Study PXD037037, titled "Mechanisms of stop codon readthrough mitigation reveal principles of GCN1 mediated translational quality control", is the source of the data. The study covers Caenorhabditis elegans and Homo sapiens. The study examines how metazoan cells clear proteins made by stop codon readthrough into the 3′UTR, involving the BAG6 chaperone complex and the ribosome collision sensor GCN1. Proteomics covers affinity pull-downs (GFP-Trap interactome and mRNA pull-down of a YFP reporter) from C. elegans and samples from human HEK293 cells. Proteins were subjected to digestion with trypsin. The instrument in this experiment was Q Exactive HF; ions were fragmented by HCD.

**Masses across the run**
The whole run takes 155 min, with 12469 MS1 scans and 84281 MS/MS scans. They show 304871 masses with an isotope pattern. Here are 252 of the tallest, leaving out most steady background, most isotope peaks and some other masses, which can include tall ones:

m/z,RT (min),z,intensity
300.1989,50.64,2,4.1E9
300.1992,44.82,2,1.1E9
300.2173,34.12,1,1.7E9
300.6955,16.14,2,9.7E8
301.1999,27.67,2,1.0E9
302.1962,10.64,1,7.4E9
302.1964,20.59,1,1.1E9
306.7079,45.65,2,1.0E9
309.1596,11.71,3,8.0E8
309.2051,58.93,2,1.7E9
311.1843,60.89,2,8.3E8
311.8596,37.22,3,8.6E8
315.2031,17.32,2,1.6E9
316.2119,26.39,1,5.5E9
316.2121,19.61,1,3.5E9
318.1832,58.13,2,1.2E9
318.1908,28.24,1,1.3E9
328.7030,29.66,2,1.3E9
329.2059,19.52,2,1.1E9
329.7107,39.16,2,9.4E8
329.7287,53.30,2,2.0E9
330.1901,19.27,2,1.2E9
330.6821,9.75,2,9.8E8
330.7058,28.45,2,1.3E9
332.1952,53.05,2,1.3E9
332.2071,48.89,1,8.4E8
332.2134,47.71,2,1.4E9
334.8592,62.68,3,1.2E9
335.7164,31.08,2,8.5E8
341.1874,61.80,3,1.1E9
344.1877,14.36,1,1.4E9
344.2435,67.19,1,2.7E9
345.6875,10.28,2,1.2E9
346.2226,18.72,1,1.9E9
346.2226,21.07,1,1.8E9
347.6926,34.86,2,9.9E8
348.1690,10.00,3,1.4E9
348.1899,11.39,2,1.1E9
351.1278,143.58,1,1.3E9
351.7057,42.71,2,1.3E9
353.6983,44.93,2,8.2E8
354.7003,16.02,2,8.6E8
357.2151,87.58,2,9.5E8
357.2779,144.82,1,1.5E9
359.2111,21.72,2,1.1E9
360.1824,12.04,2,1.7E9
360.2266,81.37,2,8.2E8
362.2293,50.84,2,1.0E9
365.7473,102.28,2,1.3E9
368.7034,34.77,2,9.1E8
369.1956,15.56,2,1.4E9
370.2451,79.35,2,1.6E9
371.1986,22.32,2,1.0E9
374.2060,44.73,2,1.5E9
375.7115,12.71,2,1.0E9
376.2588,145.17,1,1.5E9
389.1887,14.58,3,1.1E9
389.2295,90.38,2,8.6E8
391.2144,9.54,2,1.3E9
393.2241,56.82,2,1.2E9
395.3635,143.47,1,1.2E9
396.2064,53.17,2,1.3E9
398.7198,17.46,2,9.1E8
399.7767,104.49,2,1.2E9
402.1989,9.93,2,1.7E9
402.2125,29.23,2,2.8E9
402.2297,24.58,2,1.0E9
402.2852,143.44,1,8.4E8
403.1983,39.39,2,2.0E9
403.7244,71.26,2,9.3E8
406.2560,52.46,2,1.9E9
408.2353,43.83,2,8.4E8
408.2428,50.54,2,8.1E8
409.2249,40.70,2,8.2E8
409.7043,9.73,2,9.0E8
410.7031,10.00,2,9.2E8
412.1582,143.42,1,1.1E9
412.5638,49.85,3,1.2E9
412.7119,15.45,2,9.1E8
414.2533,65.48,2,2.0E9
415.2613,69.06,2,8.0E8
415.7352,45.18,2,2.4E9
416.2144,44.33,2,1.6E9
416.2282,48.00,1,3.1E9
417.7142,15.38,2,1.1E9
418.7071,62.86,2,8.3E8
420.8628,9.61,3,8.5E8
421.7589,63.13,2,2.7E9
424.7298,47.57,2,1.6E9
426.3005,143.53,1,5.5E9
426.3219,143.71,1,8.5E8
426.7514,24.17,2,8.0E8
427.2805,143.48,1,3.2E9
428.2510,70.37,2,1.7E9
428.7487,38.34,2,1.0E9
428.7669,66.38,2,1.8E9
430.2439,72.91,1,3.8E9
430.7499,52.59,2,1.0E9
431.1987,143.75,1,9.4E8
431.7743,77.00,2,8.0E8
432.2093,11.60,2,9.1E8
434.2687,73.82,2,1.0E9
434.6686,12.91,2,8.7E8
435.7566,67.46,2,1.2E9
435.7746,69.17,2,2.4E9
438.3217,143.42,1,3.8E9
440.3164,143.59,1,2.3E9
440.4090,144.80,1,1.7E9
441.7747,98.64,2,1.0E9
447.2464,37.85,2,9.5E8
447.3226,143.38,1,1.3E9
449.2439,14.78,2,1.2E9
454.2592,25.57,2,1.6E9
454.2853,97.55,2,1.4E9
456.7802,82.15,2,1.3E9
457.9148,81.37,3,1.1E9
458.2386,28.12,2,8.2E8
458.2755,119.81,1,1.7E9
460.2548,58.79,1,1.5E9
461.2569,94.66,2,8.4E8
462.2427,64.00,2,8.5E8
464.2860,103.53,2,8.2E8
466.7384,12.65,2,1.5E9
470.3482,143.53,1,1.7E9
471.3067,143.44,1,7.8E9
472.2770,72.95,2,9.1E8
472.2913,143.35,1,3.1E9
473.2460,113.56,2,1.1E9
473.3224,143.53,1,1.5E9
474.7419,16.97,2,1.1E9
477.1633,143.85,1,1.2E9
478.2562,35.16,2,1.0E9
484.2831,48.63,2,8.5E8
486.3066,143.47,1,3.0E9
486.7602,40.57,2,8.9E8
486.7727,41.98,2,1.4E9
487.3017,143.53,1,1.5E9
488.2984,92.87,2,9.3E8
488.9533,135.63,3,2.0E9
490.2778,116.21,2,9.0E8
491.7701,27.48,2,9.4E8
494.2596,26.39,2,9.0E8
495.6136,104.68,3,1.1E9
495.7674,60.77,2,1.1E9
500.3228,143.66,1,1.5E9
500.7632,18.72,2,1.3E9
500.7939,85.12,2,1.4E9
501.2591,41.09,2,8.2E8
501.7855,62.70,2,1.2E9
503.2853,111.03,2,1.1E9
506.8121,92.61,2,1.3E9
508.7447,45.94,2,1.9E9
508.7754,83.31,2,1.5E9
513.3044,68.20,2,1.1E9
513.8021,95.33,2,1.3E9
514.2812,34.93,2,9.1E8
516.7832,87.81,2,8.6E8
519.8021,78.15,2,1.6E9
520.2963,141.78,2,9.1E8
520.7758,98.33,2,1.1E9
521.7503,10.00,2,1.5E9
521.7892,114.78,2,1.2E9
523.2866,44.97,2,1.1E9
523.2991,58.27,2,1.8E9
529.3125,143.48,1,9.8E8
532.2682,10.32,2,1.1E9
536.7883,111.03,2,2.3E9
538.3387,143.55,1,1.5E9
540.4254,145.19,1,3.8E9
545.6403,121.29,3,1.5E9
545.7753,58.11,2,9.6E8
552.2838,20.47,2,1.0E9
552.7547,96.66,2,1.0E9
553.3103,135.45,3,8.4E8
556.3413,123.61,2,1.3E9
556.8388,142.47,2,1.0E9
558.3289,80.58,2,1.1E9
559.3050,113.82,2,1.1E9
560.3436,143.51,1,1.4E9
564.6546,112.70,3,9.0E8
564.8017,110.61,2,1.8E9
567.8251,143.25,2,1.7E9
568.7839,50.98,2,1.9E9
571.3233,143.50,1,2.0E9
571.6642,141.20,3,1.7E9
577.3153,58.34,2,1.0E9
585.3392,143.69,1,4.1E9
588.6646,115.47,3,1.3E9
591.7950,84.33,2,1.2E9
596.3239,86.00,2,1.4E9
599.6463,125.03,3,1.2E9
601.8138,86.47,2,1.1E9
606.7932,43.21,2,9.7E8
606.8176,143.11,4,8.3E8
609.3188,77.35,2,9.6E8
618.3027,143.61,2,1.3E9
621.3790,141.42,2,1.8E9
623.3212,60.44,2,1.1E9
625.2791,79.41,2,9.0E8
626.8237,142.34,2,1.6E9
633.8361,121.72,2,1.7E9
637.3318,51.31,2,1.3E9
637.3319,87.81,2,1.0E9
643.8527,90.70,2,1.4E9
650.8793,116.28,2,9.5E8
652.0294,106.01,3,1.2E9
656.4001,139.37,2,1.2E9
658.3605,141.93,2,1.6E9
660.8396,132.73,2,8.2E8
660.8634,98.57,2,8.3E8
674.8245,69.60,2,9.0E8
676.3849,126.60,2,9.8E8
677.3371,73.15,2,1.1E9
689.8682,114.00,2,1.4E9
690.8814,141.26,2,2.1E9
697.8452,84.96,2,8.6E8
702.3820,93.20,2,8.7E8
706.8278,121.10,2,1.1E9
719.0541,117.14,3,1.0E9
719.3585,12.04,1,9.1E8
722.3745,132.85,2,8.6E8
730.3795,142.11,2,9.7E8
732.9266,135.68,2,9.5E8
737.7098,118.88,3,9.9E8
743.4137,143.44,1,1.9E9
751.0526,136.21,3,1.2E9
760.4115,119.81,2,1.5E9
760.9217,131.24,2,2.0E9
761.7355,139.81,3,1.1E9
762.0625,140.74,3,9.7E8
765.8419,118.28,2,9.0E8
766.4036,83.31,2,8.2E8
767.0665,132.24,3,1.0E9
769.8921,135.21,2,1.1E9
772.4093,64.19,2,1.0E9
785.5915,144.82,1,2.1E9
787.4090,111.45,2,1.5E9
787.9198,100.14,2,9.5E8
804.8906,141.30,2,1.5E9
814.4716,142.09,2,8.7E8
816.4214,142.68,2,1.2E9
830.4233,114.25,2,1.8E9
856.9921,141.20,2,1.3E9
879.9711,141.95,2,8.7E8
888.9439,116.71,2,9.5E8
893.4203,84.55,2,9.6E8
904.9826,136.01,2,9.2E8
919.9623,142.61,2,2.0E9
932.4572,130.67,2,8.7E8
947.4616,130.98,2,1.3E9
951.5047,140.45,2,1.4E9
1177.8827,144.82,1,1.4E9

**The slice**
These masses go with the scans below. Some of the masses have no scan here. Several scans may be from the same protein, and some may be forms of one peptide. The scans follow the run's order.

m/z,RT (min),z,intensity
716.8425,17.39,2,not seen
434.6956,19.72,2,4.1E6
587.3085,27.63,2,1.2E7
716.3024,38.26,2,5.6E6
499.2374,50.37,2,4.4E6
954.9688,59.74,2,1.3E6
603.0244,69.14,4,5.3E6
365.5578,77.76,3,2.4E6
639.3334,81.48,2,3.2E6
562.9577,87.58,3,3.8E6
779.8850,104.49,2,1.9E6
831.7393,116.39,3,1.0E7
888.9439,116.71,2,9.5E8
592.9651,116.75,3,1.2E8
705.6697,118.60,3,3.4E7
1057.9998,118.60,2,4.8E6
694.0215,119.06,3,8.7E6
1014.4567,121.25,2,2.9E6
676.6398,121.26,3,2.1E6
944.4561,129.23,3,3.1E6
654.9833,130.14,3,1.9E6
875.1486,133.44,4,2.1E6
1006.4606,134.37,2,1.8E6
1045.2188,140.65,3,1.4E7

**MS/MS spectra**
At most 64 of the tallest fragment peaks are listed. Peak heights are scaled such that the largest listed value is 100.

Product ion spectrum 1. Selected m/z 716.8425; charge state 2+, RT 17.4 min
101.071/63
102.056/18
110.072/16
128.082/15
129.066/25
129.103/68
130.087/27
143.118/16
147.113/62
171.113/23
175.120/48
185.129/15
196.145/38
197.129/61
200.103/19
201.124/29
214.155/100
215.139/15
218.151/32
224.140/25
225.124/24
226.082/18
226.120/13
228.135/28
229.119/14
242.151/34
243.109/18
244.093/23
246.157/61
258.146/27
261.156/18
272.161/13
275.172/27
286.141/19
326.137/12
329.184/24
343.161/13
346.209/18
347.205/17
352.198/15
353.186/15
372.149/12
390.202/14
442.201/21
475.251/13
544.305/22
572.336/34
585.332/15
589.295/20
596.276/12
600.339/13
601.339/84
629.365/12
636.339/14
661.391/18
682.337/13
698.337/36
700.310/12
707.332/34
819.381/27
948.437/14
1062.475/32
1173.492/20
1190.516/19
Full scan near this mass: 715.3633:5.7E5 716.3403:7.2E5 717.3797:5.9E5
Leading candidate: QIQNETENEQAK at M+1 (0.99)
Protein: Cystic Fibrosis Transmembrane conductance regulator homolog (cft-1, Q95QV2)
Annotated peaks:
101.071,a1
102.056,immonium E
129.103,y1-H2O
130.087,y1-NH3
147.113,y1
201.124,y2-NH3
214.155,a2
218.151,y2
224.140,b2-H2O
225.124,b2-NH3
242.151,b2
329.184,y3-NH3
346.209,y3
352.198,b3-H2O
353.186,b3-NH3
372.149,internal-QNE
475.251,y4
589.295,y5
596.276,b5-NH3
707.332,precursor-H2O²⁺
819.381,y7
948.437,y8
1062.475,y9
1173.492,y10-NH3
1190.516,y10

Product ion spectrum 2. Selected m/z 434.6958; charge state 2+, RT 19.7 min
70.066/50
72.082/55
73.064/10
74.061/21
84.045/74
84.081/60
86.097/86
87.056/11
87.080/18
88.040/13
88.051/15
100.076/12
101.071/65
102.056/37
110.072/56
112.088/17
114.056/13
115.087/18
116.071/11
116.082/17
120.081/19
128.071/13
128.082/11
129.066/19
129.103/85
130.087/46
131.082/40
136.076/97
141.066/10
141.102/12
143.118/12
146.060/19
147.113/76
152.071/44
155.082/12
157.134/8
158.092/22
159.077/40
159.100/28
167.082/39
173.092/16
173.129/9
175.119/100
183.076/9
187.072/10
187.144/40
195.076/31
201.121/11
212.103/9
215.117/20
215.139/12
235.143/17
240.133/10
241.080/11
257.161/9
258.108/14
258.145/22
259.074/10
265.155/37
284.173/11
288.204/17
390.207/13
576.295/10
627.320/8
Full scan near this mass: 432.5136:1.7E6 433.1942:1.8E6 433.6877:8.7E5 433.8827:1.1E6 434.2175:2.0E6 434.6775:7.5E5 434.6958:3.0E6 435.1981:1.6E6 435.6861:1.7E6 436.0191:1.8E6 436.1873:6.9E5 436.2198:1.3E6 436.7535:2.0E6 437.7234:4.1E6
Leading candidate: no confident match

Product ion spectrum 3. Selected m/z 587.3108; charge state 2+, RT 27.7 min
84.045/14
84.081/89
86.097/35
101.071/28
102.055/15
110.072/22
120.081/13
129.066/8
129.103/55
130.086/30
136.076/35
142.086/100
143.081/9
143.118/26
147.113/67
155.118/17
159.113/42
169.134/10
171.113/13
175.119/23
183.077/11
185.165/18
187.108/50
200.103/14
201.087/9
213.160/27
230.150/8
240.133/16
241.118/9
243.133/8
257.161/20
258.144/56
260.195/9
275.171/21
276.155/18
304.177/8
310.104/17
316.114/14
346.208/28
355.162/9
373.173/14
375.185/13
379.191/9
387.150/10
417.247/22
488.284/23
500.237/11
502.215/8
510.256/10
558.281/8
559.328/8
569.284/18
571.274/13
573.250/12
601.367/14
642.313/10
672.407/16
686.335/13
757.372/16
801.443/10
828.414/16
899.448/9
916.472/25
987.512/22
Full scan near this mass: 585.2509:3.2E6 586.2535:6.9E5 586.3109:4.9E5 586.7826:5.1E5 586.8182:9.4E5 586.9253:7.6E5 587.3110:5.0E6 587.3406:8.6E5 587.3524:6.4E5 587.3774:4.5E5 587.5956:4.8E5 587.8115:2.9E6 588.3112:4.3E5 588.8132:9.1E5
Leading candidate: K(cm)AQEELAAQK (0.75) / another sequence or form (0.25)
Protein: Nuclear Pore complex Protein (npp-9, Q86G90), if the peptide is right
Annotated peaks:
84.045,immonium E-H2O
84.081,immonium K-NH3
86.097,immonium L/I
101.071,immonium Q
102.055,immonium E
129.103,y1-H2O
130.086,y1-NH3
147.113,y1
159.113,a1
230.150,a2
240.133,b2-H2O
241.118,b2-NH3
257.161,y2-H2O
258.144,b2
275.171,y2
346.208,y3
379.191,b6²⁺
387.150,internal-QEE
417.247,y4
500.237,internal-QEEL
757.372,b6
828.414,b7
899.448,b8
916.472,y8
987.512,y9

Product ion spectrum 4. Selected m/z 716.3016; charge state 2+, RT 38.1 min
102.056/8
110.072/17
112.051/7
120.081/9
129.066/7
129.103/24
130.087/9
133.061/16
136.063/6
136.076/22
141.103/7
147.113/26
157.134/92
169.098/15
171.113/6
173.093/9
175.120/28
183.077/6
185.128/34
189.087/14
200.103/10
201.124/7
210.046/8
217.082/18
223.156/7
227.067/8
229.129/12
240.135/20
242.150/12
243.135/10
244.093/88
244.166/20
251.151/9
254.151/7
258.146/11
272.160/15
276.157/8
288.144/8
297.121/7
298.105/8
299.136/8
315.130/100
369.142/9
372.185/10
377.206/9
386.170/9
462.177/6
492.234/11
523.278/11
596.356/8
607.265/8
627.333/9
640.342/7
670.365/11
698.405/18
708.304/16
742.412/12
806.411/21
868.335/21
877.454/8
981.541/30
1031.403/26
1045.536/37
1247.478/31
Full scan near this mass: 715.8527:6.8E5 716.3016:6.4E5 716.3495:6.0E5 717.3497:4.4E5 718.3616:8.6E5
Leading candidate: AISEYC(cam)TDDTEK (0.99)
Protein: NADPH--cytochrome P450 reductase (emb-8, Q09590)
Annotated peaks:
102.056,immonium E
129.103,y1-H2O
130.087,y1-NH3
136.076,immonium Y
147.113,y1
157.134,a2
185.128,b2
244.166,a3
254.151,b3-H2O
258.146,y2-H2O
272.160,b3
276.157,y2
377.206,y3
492.234,y4
607.265,y5
708.304,y6
868.335,y7
1031.403,y8
1247.478,y10

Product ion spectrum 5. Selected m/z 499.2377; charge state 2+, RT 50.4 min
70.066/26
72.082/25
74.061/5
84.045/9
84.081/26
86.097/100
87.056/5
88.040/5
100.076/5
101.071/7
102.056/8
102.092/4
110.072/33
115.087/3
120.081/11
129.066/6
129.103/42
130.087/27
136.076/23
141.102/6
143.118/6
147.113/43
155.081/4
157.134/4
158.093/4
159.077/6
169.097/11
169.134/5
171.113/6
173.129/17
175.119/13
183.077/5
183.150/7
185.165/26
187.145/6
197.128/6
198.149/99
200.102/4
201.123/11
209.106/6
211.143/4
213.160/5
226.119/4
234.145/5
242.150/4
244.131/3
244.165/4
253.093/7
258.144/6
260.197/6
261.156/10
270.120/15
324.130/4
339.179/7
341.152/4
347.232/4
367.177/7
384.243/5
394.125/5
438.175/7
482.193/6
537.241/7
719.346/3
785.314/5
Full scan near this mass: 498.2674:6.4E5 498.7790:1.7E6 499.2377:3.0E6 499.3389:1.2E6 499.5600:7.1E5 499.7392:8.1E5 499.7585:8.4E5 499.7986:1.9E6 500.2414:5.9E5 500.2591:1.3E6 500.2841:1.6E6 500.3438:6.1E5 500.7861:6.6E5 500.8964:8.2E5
Leading candidate: LVDDYMNK (0.75) / another sequence or form (0.25)
Protein: Alcohol dehydrogenase class-3 (adh-5, Q17335), if the peptide is right
Annotated peaks:
72.082,immonium V
84.081,immonium K-NH3
86.097,immonium L/I
87.056,immonium N
88.040,immonium D
129.103,y1-H2O
130.087,y1-NH3
136.076,immonium Y
147.113,y1
185.165,a2
213.160,b2
244.131,y2-NH3
261.156,y2
394.125,internal-DDY
785.314,y6

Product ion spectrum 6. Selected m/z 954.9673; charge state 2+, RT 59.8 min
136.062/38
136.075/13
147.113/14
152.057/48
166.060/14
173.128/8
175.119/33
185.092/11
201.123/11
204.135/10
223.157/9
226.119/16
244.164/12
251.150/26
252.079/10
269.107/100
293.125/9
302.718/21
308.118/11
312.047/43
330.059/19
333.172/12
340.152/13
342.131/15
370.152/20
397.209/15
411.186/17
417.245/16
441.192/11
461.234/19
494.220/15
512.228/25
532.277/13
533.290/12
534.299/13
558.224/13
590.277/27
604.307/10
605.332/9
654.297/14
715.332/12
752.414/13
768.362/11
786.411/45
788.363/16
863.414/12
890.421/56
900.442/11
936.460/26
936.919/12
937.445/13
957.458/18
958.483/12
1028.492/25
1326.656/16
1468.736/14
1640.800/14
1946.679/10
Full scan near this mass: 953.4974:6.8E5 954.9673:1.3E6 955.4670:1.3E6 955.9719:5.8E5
Leading candidate: MHTAAAANLAGNPVEGQEK (0.99)
Protein: Leucine-rich repeat-containing protein egg-6 (egg-6, P90920)
Annotated peaks:
147.113,y1
269.107,b2
370.152,b3
441.192,b4
461.234,y4
494.220,b5-H2O
512.228,b5
590.277,y5
654.297,b7
786.411,y7
863.414,b9-H2O
900.442,y8
957.458,y9
1028.492,y10
1326.656,y13
1468.736,y15
1640.800,y17

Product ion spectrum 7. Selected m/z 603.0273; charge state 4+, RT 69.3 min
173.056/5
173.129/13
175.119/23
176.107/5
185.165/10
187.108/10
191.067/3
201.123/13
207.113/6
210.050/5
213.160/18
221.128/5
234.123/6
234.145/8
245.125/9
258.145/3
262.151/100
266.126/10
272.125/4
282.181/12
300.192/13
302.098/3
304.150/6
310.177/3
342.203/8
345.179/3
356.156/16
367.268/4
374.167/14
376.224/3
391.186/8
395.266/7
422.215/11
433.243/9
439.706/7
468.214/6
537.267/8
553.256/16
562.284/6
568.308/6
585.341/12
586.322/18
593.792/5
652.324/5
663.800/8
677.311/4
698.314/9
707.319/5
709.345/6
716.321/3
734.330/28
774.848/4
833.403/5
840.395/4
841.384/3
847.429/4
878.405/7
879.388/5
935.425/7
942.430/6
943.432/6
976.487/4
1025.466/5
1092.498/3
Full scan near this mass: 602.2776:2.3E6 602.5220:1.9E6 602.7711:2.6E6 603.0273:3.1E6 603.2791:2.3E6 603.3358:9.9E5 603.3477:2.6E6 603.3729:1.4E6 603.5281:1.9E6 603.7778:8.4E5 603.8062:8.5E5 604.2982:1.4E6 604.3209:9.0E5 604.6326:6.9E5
Leading candidate: HQGVMVGMGQK(cm)DSYVGDEAQSK (0.70) / another sequence or form (0.30)
Protein: Actin-1 (act-1, P0DM41) (or a close relative), if the peptide is right
Annotated peaks:
234.145,y2
266.126,b2
272.125,internal-VGD
302.098,internal-GDE
345.179,y3-NH3
422.215,b4
433.243,y4
553.256,b5
562.284,y5
652.324,b6
663.800,b12²⁺
677.311,y6
698.314,b13-H2O²⁺
707.319,b13²⁺
709.345,b7
716.321,y7-H2O
734.330,y7
833.403,y8
879.388,y16²⁺
1025.466,b10

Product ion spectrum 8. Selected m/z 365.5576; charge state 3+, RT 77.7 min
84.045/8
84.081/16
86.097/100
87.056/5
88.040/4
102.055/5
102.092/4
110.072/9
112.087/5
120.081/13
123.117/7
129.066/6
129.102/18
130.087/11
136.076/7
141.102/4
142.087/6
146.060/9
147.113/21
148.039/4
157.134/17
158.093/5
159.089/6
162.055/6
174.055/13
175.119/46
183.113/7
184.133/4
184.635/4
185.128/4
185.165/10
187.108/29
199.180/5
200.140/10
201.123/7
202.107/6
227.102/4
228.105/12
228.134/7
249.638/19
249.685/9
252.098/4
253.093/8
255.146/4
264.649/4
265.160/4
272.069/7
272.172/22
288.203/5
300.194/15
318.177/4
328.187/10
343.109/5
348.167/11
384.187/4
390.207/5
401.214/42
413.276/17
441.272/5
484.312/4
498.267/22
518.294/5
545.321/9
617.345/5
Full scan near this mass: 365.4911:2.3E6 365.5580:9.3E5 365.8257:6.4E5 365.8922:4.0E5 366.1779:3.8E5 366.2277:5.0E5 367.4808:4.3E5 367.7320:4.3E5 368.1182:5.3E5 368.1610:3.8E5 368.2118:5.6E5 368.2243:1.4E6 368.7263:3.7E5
Leading candidate: IK(cm)IIAPPER (0.60) / another sequence or form (0.40)
Protein: Actin-1 (act-1, P0DM41) (or a close relative), if the peptide is right
Annotated peaks:
84.045,immonium E-H2O
86.097,immonium L/I
102.055,immonium E
112.087,immonium R-NH3
142.087,b2-NH3²⁺
158.093,y1-NH3
175.119,y1
228.134,y6³⁺
249.638,y4²⁺
300.194,b2
384.187,y3-NH3
401.214,y3
413.276,b3
484.312,internal-K(cm)IIA
498.267,y4

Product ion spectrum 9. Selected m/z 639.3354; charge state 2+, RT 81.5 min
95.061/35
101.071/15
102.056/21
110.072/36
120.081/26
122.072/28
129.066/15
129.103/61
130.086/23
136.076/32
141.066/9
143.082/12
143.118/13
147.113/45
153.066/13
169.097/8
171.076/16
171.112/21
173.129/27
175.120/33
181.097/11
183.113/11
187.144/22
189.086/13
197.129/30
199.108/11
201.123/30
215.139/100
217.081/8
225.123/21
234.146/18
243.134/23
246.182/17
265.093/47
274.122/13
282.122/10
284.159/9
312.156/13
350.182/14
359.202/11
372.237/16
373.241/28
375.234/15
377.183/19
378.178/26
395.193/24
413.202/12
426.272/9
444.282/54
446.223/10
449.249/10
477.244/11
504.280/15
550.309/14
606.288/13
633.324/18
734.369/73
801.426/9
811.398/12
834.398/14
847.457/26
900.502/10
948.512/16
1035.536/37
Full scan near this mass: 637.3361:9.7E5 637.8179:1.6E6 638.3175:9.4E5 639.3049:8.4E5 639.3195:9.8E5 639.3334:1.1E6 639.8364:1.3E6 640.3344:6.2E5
Leading candidate: ELSTITEESLR (0.99)
Protein: Probable ATP-dependent RNA helicase DDX52 (ddx-52, Q21736)
Annotated peaks:
102.056,a1
175.120,y1
215.139,a2
225.123,b2-H2O
243.134,b2
312.156,b3-H2O
375.234,y3
413.202,b4-H2O
504.280,y4
633.324,y5
734.369,y6
847.457,y7
948.512,y8
1035.536,y9

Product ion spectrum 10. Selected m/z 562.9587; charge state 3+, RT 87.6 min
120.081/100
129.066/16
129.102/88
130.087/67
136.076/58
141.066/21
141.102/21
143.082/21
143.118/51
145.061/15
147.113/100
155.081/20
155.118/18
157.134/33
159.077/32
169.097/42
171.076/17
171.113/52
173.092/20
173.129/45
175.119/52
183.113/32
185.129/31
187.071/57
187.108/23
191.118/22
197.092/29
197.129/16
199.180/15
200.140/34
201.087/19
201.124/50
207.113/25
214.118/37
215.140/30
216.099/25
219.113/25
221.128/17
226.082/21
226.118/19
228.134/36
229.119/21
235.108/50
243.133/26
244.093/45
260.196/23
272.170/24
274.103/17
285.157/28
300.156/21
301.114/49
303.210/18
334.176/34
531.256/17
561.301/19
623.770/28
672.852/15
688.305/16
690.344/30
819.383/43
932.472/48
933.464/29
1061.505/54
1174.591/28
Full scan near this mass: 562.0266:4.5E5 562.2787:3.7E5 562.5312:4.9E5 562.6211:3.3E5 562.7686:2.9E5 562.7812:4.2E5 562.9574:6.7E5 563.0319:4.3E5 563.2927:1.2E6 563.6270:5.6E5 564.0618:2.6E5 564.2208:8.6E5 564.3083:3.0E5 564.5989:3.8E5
Leading candidate: VNEGLLELEEEERK (0.99)
Protein: WD repeat-containing protein 46 (wdr-46, Q19873)
Annotated peaks:
129.102,y1-H2O
130.087,y1-NH3
147.113,y1
197.092,b2-NH3
214.118,b2
300.156,internal-EGL
301.114,internal-NEG
303.210,y2
531.256,y8²⁺
561.301,y4
672.852,y11²⁺
690.344,y5
819.383,y6
932.472,y7
1061.505,y8
1174.591,y9

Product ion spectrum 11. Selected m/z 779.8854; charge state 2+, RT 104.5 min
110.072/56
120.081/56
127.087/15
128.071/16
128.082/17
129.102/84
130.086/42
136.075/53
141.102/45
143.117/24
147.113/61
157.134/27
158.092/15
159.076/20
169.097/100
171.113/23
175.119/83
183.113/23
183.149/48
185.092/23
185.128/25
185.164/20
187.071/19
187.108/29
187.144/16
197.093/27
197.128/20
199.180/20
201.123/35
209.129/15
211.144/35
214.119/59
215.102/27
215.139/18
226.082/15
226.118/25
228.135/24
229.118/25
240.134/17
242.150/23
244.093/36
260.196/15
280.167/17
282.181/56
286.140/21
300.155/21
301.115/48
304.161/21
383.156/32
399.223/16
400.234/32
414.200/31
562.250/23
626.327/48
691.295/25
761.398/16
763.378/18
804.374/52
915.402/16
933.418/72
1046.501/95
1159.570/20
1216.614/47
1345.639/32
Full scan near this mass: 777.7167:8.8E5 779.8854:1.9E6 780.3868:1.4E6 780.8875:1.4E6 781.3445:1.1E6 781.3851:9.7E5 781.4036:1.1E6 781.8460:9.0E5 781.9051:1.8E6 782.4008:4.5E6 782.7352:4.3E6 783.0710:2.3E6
Against scan 10, the neutral mass is about 128.10 Da lighter. Recurring here: scan 10's b2. Shifted by that mass: scan 10's y5 to 562.250 (y4 here), y6 to 691.295 (y5 here), y7 to 804.374 (y6 here), y8 to 933.418 (y7 here), y9 to 1046.501 (y8 here).
Leading candidate: VNEGLLELEEEER (0.99)
Protein: WD repeat-containing protein 46 (wdr-46, Q19873)
Annotated peaks:
158.092,y1-NH3
175.119,y1
197.093,b2-NH3
214.119,b2
300.155,internal-EGL
301.115,internal-NEG
304.161,y2
383.156,b4-NH3
414.200,internal-NEGL
562.250,y4
691.295,y5
804.374,y6
915.402,y7-H2O
933.418,y7
1046.501,y8
1216.614,y10
1345.639,y11

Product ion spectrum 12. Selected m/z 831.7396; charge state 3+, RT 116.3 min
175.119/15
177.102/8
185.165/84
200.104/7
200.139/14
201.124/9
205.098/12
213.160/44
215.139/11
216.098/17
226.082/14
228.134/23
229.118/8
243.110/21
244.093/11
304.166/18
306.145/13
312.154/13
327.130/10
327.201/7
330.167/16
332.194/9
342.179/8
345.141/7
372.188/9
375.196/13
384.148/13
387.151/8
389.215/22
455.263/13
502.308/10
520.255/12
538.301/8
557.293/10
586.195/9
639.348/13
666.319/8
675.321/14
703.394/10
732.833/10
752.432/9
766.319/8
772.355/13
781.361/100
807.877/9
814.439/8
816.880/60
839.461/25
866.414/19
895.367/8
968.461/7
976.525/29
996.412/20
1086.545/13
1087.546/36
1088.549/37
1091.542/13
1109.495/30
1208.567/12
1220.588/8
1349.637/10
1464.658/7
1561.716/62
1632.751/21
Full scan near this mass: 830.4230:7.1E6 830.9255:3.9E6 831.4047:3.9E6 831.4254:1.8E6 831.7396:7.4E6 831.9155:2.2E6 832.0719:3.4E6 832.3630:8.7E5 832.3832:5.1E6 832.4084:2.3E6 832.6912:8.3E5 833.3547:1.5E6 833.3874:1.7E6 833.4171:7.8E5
Leading candidate: LVENTGFVAPDEEDHSLTYSIR at M+1 (0.99)
Protein: WD repeat-containing protein 46 (wdr-46, Q19873)
Annotated peaks:
175.119,y1
177.102,internal-GF-CO
185.165,a2
201.124,internal-SL
205.098,internal-GF
213.160,b2
215.139,internal-LT
216.098,internal-NT
226.082,internal-EN-H2O
229.118,internal-VE
244.093,internal-EN
304.166,internal-GFV
306.145,internal-TGF
327.130,internal-ENT-H2O
345.141,internal-ENT
538.301,y4
557.293,b5
639.348,y5
666.319,y11-H2O²⁺
675.321,y11²⁺
732.833,y12²⁺
752.432,y6
772.355,y13-H2O²⁺
781.361,y13²⁺
807.877,y14-H2O²⁺
816.880,y14²⁺
839.461,y7
866.414,y15²⁺
968.461,y17²⁺
976.525,y8
1091.542,y9
1220.588,y10
1349.637,y11
1464.658,y12
1561.716,y13
1632.751,y14

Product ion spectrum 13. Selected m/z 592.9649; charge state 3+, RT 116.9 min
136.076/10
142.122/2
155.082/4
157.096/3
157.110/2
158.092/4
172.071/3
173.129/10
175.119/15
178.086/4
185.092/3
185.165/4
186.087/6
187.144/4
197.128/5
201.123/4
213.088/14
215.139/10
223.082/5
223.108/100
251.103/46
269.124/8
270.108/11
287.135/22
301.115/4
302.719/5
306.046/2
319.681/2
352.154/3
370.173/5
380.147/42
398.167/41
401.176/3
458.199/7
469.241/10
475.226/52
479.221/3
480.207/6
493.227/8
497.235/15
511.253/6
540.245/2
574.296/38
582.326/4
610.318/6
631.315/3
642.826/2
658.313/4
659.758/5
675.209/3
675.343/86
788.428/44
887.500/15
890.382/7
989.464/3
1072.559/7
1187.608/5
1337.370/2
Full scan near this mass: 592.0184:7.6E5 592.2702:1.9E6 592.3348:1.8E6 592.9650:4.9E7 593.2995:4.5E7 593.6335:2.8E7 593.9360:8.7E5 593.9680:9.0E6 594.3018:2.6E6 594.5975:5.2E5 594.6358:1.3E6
Leading candidate: SYELPDGQVITVGNER (0.99)
Protein: Actin-1 (act-1, P0DM41) (or a close relative)
Annotated peaks:
136.076,immonium Y
157.096,internal-VG
157.110,y1-H2O
158.092,y1-NH3
172.071,internal-GN
173.129,internal-TV-CO
175.119,y1
185.092,internal-PD-CO
186.087,internal-GQ
187.144,internal-IT-CO
197.128,internal-IT-H2O
201.123,internal-TV
213.088,internal-PD
215.139,internal-IT
223.108,a2
251.103,b2
270.108,internal-PDG
287.135,y2-NH3
301.115,internal-DGQ
352.154,a3
380.147,b3
398.167,internal-PDGQ
401.176,y3-NH3
458.199,y4-NH3
475.226,y4
493.227,b4
497.235,internal-PDGQV
574.296,y5
610.318,internal-PDGQVI
642.826,y12²⁺
658.313,y6-NH3
675.343,y6
788.428,y7
887.500,y8
890.382,b8
989.464,b9
1072.559,y10
1187.608,y11

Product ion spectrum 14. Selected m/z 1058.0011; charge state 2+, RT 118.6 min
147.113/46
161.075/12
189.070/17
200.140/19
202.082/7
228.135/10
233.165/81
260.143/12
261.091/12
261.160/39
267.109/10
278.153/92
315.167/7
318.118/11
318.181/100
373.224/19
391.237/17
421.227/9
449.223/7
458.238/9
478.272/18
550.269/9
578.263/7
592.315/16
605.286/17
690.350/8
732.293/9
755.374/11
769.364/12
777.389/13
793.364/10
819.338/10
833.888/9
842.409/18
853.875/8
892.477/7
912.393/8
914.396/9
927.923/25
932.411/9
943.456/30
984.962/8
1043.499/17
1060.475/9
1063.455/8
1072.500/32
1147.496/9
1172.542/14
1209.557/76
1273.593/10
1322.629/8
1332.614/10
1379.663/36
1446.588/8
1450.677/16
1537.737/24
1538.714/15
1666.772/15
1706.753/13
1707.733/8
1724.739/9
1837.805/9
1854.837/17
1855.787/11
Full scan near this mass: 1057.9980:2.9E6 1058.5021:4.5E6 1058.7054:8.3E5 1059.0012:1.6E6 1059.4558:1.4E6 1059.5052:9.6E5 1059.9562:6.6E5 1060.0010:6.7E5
Leading candidate: FLGMESAGIHETSYNSIMK (0.99)
Protein: Actin-1 (act-1, P0DM41) (or a close relative)
Annotated peaks:
147.113,y1
161.075,internal-GM-CO
189.070,internal-GM
202.082,internal-NS
233.165,a2
260.143,y2-H2O
261.091,internal-ME
261.160,b2
267.109,internal-HE
278.153,y2
315.167,internal-NSI
318.181,b3
391.237,y3
421.227,a4
449.223,b4
478.272,y4
550.269,a5
578.263,b5
592.315,y5
605.286,y10²⁺
755.374,y6
769.364,y14²⁺
793.364,b8
833.888,y15²⁺
842.409,y7
853.875,b16-H2O²⁺
927.923,y17²⁺
943.456,y8
1043.499,b10
1072.500,y9
1172.542,b11
1209.557,y10
1273.593,b12
1322.629,y11
1379.663,y12
1537.737,y14
1666.772,y15
1706.753,b16-H2O
1707.733,b16-NH3
1724.739,b16
1837.805,y17-NH3
1854.837,y17

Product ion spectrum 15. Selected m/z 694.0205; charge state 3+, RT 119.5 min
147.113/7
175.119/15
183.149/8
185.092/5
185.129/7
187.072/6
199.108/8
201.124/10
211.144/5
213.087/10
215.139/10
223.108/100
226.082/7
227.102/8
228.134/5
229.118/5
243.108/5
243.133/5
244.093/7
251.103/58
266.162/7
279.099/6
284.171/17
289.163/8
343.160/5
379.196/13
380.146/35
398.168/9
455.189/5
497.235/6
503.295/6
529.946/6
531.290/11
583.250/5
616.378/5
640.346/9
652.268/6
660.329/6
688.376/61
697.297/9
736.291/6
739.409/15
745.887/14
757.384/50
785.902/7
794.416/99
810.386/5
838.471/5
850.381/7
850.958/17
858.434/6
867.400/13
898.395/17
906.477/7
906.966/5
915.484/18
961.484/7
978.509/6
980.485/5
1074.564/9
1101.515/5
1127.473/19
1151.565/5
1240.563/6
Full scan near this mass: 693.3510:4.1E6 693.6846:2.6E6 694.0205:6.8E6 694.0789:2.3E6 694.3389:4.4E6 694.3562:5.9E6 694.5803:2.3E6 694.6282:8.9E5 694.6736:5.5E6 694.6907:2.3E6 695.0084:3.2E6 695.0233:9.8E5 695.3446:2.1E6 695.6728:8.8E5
Relative to scan 13, this peptide measures about 303.17 Da heavier. The peaks in common include that scan's b2, b3 and y1. Moved by the same mass, divided by the ion's charge: scan 13's y6 to 978.509 (y8 here), y12²⁺ to 794.416 (y14²⁺ here).
Leading candidate: SYELPDGQVITVGNERFR (0.90)
Protein: Actin-1 (act-1, P0DM41) (or a close relative)
Annotated peaks:
175.119,y1
185.092,internal-PD-CO
201.124,internal-TV
213.087,internal-PD
215.139,internal-IT
223.108,a2
226.082,internal-NE-H2O
228.134,internal-QV
243.133,internal-EL
244.093,internal-NE
251.103,b2
380.146,b3
398.168,internal-PDGQ
497.235,internal-PDGQV
688.376,y12²⁺
745.887,y13²⁺
785.902,y14-NH3²⁺
794.416,y14²⁺
850.958,y15²⁺
906.477,y16-H2O²⁺
906.966,y16-NH3²⁺
915.484,y16²⁺
961.484,y8-NH3
978.509,y8
1074.564,y9-NH3
Apparently also in the isolation window: IPDPC(cam)NIGLNETPEIENR, 3+, precursor 694.34. Ions: b2 211.144, y2 289.163, y4 531.290, y5 660.329, b6 697.297, y6 757.384, b7 810.386, y7 858.434, b8 867.400, b9 980.485, y9 1101.515

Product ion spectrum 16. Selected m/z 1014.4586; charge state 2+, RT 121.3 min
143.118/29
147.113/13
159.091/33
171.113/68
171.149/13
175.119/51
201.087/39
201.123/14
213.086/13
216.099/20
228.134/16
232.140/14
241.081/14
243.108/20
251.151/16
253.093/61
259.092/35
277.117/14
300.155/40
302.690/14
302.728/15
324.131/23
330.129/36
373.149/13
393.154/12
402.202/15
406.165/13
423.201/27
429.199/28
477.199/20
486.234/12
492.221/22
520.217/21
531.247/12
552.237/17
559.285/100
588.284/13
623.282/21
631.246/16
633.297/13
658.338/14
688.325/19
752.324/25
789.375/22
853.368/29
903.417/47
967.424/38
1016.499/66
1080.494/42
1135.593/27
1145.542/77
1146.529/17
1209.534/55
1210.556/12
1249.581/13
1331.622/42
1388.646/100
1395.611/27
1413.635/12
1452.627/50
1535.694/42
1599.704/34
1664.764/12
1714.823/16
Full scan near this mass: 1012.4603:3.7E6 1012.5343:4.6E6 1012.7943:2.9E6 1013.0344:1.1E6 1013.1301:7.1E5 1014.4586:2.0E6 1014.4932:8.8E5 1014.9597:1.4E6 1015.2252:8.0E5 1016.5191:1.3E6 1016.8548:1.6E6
Leading candidate: VAEEFGWELNTEAETM(ox)R (0.99)
Protein: NADPH--cytochrome P450 reductase (emb-8, Q09590)
Annotated peaks:
143.118,a2
159.091,immonium W
171.113,b2
175.119,y1
300.155,b3
330.129,internal-AEE
373.149,internal-GWE
423.201,y3
429.199,b4
477.199,internal-AEEF
486.234,internal-GWEL
520.217,internal-EFGW
552.237,y4
559.285,y5-CH4SO
623.282,y5
633.297,b6
688.325,y6-CH4SO
752.324,y6
789.375,y7-CH4SO
853.368,y7
903.417,y8-CH4SO
967.424,y8
1016.499,y9-CH4SO
1080.494,y9
1145.542,y10-CH4SO
1209.534,y10
1331.622,y11-CH4SO
1388.646,y12-CH4SO
1395.611,y11
1452.627,y12
1599.704,y13

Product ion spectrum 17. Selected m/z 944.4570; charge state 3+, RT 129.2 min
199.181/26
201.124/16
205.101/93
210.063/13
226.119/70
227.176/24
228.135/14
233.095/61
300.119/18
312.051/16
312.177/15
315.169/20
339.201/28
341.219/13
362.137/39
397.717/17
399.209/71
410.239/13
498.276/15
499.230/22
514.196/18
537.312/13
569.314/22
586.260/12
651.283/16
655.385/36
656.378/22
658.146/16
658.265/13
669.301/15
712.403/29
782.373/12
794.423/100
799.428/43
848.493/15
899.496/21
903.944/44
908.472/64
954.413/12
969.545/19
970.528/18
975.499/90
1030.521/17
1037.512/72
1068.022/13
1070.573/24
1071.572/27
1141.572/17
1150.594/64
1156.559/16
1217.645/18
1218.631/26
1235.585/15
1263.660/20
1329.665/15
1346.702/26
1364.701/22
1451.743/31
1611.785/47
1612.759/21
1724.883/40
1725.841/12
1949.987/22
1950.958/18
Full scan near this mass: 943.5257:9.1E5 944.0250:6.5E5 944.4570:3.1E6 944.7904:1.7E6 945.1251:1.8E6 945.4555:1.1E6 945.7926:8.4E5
Leading candidate: TMESTFGQPQLC(cam)STLLENPQAVSHR (0.99)
Protein: Leucine-rich repeat-containing protein egg-6 (egg-6, P90920)
Annotated peaks:
199.181,internal-LL-CO
205.101,a2
226.119,internal-QP
227.176,internal-LL
233.095,b2
312.177,y2
339.201,internal-PQL
362.137,b3
397.717,y7²⁺
399.209,y3
498.276,y4
499.230,internal-PQLC(cam)
569.314,y5
586.260,internal-PQLC(cam)S
794.423,y7
908.472,y8
975.499,y17²⁺
1030.521,y18-H2O²⁺
1037.512,y9
1068.022,y19²⁺
1141.572,y20²⁺
1150.594,y10
1263.660,y11
1346.702,y12-H2O
1451.743,y13
1611.785,y14
1724.883,y15
1949.987,y17

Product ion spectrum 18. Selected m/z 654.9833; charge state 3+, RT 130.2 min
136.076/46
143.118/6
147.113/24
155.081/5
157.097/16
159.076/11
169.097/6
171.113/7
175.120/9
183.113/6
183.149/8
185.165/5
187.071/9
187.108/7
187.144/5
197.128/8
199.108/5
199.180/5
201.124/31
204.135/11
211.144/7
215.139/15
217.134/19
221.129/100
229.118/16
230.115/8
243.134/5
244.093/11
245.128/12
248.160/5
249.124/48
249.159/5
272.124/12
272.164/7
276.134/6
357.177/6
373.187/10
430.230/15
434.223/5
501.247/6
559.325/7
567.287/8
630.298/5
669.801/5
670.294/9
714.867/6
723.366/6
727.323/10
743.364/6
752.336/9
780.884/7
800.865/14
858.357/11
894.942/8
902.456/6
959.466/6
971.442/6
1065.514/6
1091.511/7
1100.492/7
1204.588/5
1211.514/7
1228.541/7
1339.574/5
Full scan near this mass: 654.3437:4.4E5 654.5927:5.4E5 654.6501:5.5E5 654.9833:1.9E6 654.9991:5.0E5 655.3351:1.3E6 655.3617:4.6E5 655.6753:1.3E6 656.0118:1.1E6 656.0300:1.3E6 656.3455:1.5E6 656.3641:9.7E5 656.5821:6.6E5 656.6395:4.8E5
Leading candidate: TFLPFQQEIMC(cam)HGPEK at M+1 (0.99)
Protein: Leucine-rich repeat-containing protein egg-6 (egg-6, P90920)
Annotated peaks:
147.113,y1
155.081,internal-GP
183.149,internal-LP-CO
187.108,y3²⁺
211.144,internal-LP
215.139,internal-EI-CO
217.134,internal-PF-CO
221.129,a2
243.134,internal-EI
245.128,internal-PF
249.124,b2
276.134,internal-FQ
373.187,internal-PFQ
430.230,y4
501.247,internal-PFQQ
567.287,y5
669.801,y11-H2O²⁺
670.294,y11-NH3²⁺
727.323,y6
752.336,y12²⁺
800.865,y13²⁺
858.357,y7
971.442,y8
1100.492,y9
1211.514,y10-NH3
1228.541,y10
1339.574,y11-NH3

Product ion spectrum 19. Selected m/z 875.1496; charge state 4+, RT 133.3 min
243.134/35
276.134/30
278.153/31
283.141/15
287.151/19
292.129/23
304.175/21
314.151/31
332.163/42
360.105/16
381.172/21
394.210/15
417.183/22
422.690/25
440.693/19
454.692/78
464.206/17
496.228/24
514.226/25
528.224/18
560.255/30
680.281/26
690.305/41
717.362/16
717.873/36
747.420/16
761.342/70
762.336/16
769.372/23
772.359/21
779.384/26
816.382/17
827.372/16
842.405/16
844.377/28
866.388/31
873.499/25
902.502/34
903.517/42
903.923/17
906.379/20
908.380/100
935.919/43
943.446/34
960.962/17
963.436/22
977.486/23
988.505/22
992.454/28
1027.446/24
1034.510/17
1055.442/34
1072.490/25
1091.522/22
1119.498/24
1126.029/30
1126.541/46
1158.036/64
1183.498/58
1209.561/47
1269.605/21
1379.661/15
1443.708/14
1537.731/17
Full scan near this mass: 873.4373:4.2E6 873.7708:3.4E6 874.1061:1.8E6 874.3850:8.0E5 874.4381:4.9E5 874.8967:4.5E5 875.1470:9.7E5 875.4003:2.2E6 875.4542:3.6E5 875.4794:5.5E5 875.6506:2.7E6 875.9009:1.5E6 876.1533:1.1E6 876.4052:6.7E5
Relative to scan 14, this peptide measures about 1382.58 Da heavier. The peaks in common include that scan's y2, y7, y8, y9, y10, y12, y14 and y14²⁺.
Leading candidate: FRC(cam)PEAM(ox)FQPSFLGM(ox)ESAGIHETSYNSIMK (0.99)
Protein: Actin-1 (act-1, P0DM41)
Annotated peaks:
276.134,internal-FQ
278.153,y2
287.151,b2-NH3
304.175,b2
314.151,internal-PSF-H2O
332.163,internal-PSF
381.172,b6²⁺
454.692,b7²⁺
464.206,b3
528.224,b8²⁺
690.305,b5
761.342,b6
769.372,y14²⁺
772.359,y21³⁺
842.405,y7
844.377,b7-CH4SO
903.923,y17-CH4SO²⁺
908.380,b7
935.919,y17²⁺
943.446,y8
992.454,y18²⁺
1027.446,a8
1055.442,b8
1072.490,y9
1119.498,b9-CH4SO
1126.029,y21-CH4SO²⁺
1158.036,y21²⁺
1183.498,b9
1209.561,y10
1379.661,y12
1537.731,y14

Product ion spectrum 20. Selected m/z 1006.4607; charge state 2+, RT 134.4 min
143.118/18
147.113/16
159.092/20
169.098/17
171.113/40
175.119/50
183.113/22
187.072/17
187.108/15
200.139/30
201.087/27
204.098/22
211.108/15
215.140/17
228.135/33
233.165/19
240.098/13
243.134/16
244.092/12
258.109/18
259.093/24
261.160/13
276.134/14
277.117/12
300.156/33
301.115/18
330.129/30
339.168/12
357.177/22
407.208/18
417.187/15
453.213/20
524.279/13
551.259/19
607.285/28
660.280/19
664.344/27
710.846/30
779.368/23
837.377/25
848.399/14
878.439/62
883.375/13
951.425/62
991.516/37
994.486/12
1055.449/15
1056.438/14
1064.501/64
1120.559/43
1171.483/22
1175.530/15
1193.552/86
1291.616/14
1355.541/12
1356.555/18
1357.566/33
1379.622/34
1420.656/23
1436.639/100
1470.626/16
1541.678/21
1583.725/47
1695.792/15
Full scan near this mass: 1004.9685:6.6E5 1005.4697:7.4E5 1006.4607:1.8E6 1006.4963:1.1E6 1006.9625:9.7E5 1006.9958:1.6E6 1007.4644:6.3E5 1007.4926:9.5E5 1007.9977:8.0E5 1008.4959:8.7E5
Relative to scan 16, this peptide measures about 16.00 Da lighter. The peaks in common include that scan's b2, b3 and y1. Shifted by that mass: that scan's y3 to 407.208, y5 to 607.285, y7 to 837.377, y8 to 951.425, y9 to 1064.501.
Leading candidate: VAEEFGWELNTEAETMR (0.99)
Protein: NADPH--cytochrome P450 reductase (emb-8, Q09590)
Annotated peaks:
143.118,a2
159.092,immonium W
171.113,b2
175.119,y1
300.156,b3
330.129,internal-AEE
339.168,internal-ELN-H2O
357.177,internal-ELN
407.208,y3
607.285,y5
837.377,y7
951.425,y8
1064.501,y9
1175.530,b10
1193.552,y10
1379.622,y11
1436.639,y12
1583.725,y13

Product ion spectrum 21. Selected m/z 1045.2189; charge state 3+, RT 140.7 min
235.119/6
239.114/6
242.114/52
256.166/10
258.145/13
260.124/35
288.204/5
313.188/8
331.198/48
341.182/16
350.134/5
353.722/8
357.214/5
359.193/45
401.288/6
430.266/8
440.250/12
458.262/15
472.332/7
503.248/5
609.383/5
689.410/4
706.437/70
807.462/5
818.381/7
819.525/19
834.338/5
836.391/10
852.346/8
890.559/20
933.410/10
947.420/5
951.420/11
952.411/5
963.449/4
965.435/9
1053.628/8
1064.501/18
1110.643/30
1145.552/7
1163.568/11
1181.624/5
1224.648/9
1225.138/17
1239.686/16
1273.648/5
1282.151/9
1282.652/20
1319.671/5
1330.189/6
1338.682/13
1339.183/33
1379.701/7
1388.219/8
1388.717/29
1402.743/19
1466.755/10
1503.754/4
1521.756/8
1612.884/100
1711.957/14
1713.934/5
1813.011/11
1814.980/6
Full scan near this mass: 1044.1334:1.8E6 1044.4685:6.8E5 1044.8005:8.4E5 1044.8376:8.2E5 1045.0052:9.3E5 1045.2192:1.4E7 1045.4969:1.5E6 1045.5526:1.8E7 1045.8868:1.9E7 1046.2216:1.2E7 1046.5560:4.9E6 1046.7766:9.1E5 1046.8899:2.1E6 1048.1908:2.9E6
Leading candidate: TTGVVLDSGD(-h2o)GVTHTVPIYEGYALPHAILR (0.40) / TTGVVLDS(-h2o)GDGVTHTVPIYEGYALPHAILR (0.35) / TTGVVLD(-h2o)SGDGVTHTVPIYEGYALPHAILR (0.05) / another sequence or form (0.20)
Protein: Actin-1 (act-1, P0DM41) (or a close relative)
Annotated peaks (first sequence):
235.119,internal-PH
239.114,internal-TH
242.114,b3-H2O
256.166,internal-GVV
258.145,internal-TGV
260.124,b3
288.204,y2
331.198,a4
341.182,b4-H2O
350.134,internal-YEG
353.722,y6²⁺
357.214,internal-TGVV
359.193,b4
401.288,y3
430.266,a5
440.250,b5-H2O
458.262,b5
503.248,internal-PIYE
609.383,y5
689.410,y6-NH3
706.437,y6
819.525,y7
890.559,y8
1053.628,y9
1110.643,y10
1224.648,y23²⁺
1239.686,y11
1273.648,y24-NH3²⁺
1282.151,y24²⁺
1282.652,y24²⁺ iso1
1330.189,y25-NH3²⁺
1338.682,y25²⁺
1339.183,y25²⁺ iso1
1388.219,y26²⁺
1402.743,y12
1503.754,b16-H2O
1521.756,b16
1612.884,y14
1711.957,y15
1813.011,y16

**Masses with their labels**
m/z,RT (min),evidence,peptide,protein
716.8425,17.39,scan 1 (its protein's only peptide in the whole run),QIQNETENEQAK at M+1,cft-1 (rests on one peptide)
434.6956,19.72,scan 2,unlabelled,-
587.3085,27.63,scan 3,K(cm)AQEELAAQK (uncertain),"npp-9, if the peptide is right"
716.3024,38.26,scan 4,AISEYC(cam)TDDTEK,emb-8
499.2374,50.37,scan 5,LVDDYMNK (uncertain),"adh-5, if the peptide is right"
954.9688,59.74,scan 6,MHTAAAANLAGNPVEGQEK,egg-6
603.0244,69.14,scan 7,HQGVMVGMGQK(cm)DSYVGDEAQSK (uncertain),"act-1 (or a close relative), if the peptide is right"
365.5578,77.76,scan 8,IK(cm)IIAPPER (uncertain),"act-1 (or a close relative), if the peptide is right"
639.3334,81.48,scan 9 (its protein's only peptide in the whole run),ELSTITEESLR,ddx-52 (rests on one peptide)
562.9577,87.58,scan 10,VNEGLLELEEEERK,wdr-46
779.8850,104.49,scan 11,VNEGLLELEEEER,wdr-46
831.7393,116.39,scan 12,LVENTGFVAPDEEDHSLTYSIR at M+1,wdr-46
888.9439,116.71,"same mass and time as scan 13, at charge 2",SYELPDGQVITVGNER,act-1 (or a close relative)
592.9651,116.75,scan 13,SYELPDGQVITVGNER,act-1 (or a close relative)
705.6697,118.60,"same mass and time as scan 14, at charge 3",FLGMESAGIHETSYNSIMK,act-1 (or a close relative)
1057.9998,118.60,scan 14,FLGMESAGIHETSYNSIMK,act-1 (or a close relative)
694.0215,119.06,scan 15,SYELPDGQVITVGNERFR,act-1 (or a close relative)
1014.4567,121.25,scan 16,VAEEFGWELNTEAETM(ox)R,emb-8
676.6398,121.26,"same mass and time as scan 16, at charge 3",VAEEFGWELNTEAETM(ox)R,emb-8
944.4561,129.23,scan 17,TMESTFGQPQLC(cam)STLLENPQAVSHR,egg-6
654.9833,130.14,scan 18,TFLPFQQEIMC(cam)HGPEK at M+1,egg-6
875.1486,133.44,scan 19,FRC(cam)PEAM(ox)FQPSFLGM(ox)ESAGIHETSYNSIMK,act-1
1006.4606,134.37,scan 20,VAEEFGWELNTEAETMR,emb-8
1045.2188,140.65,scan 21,TTGVVLDSGD(-h2o)GVTHTVPIYEGYALPHAILR (site uncertain),act-1 (or a close relative)

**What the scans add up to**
- Scans 4, 16 and 20: 2 peptides of NADPH--cytochrome P450 reductase (emb-8, Q09590). These scans cover residues 220-236 and 380-391 of its 662 residues.
- Scans 6, 17 and 18: 3 peptides of Leucine-rich repeat-containing protein egg-6 (egg-6, P90920). These scans cover residues 467-482, 660-678 and 934-958 of its 961 residues.
- Scans 10, 11 and 12: 3 peptides of WD repeat-containing protein 46 (wdr-46, Q19873). These scans cover residues 124-145 and 493-506 of its 580 residues.
- Scans 13, 14, 15, 19 and 21: 5 peptides of Actin-1 (act-1, P0DM41). These scans cover residues 149-178 and 240-285 of its 376 residues. 4 of the peptides could also come from a close relative. Scans 7 and 8 may belong here too.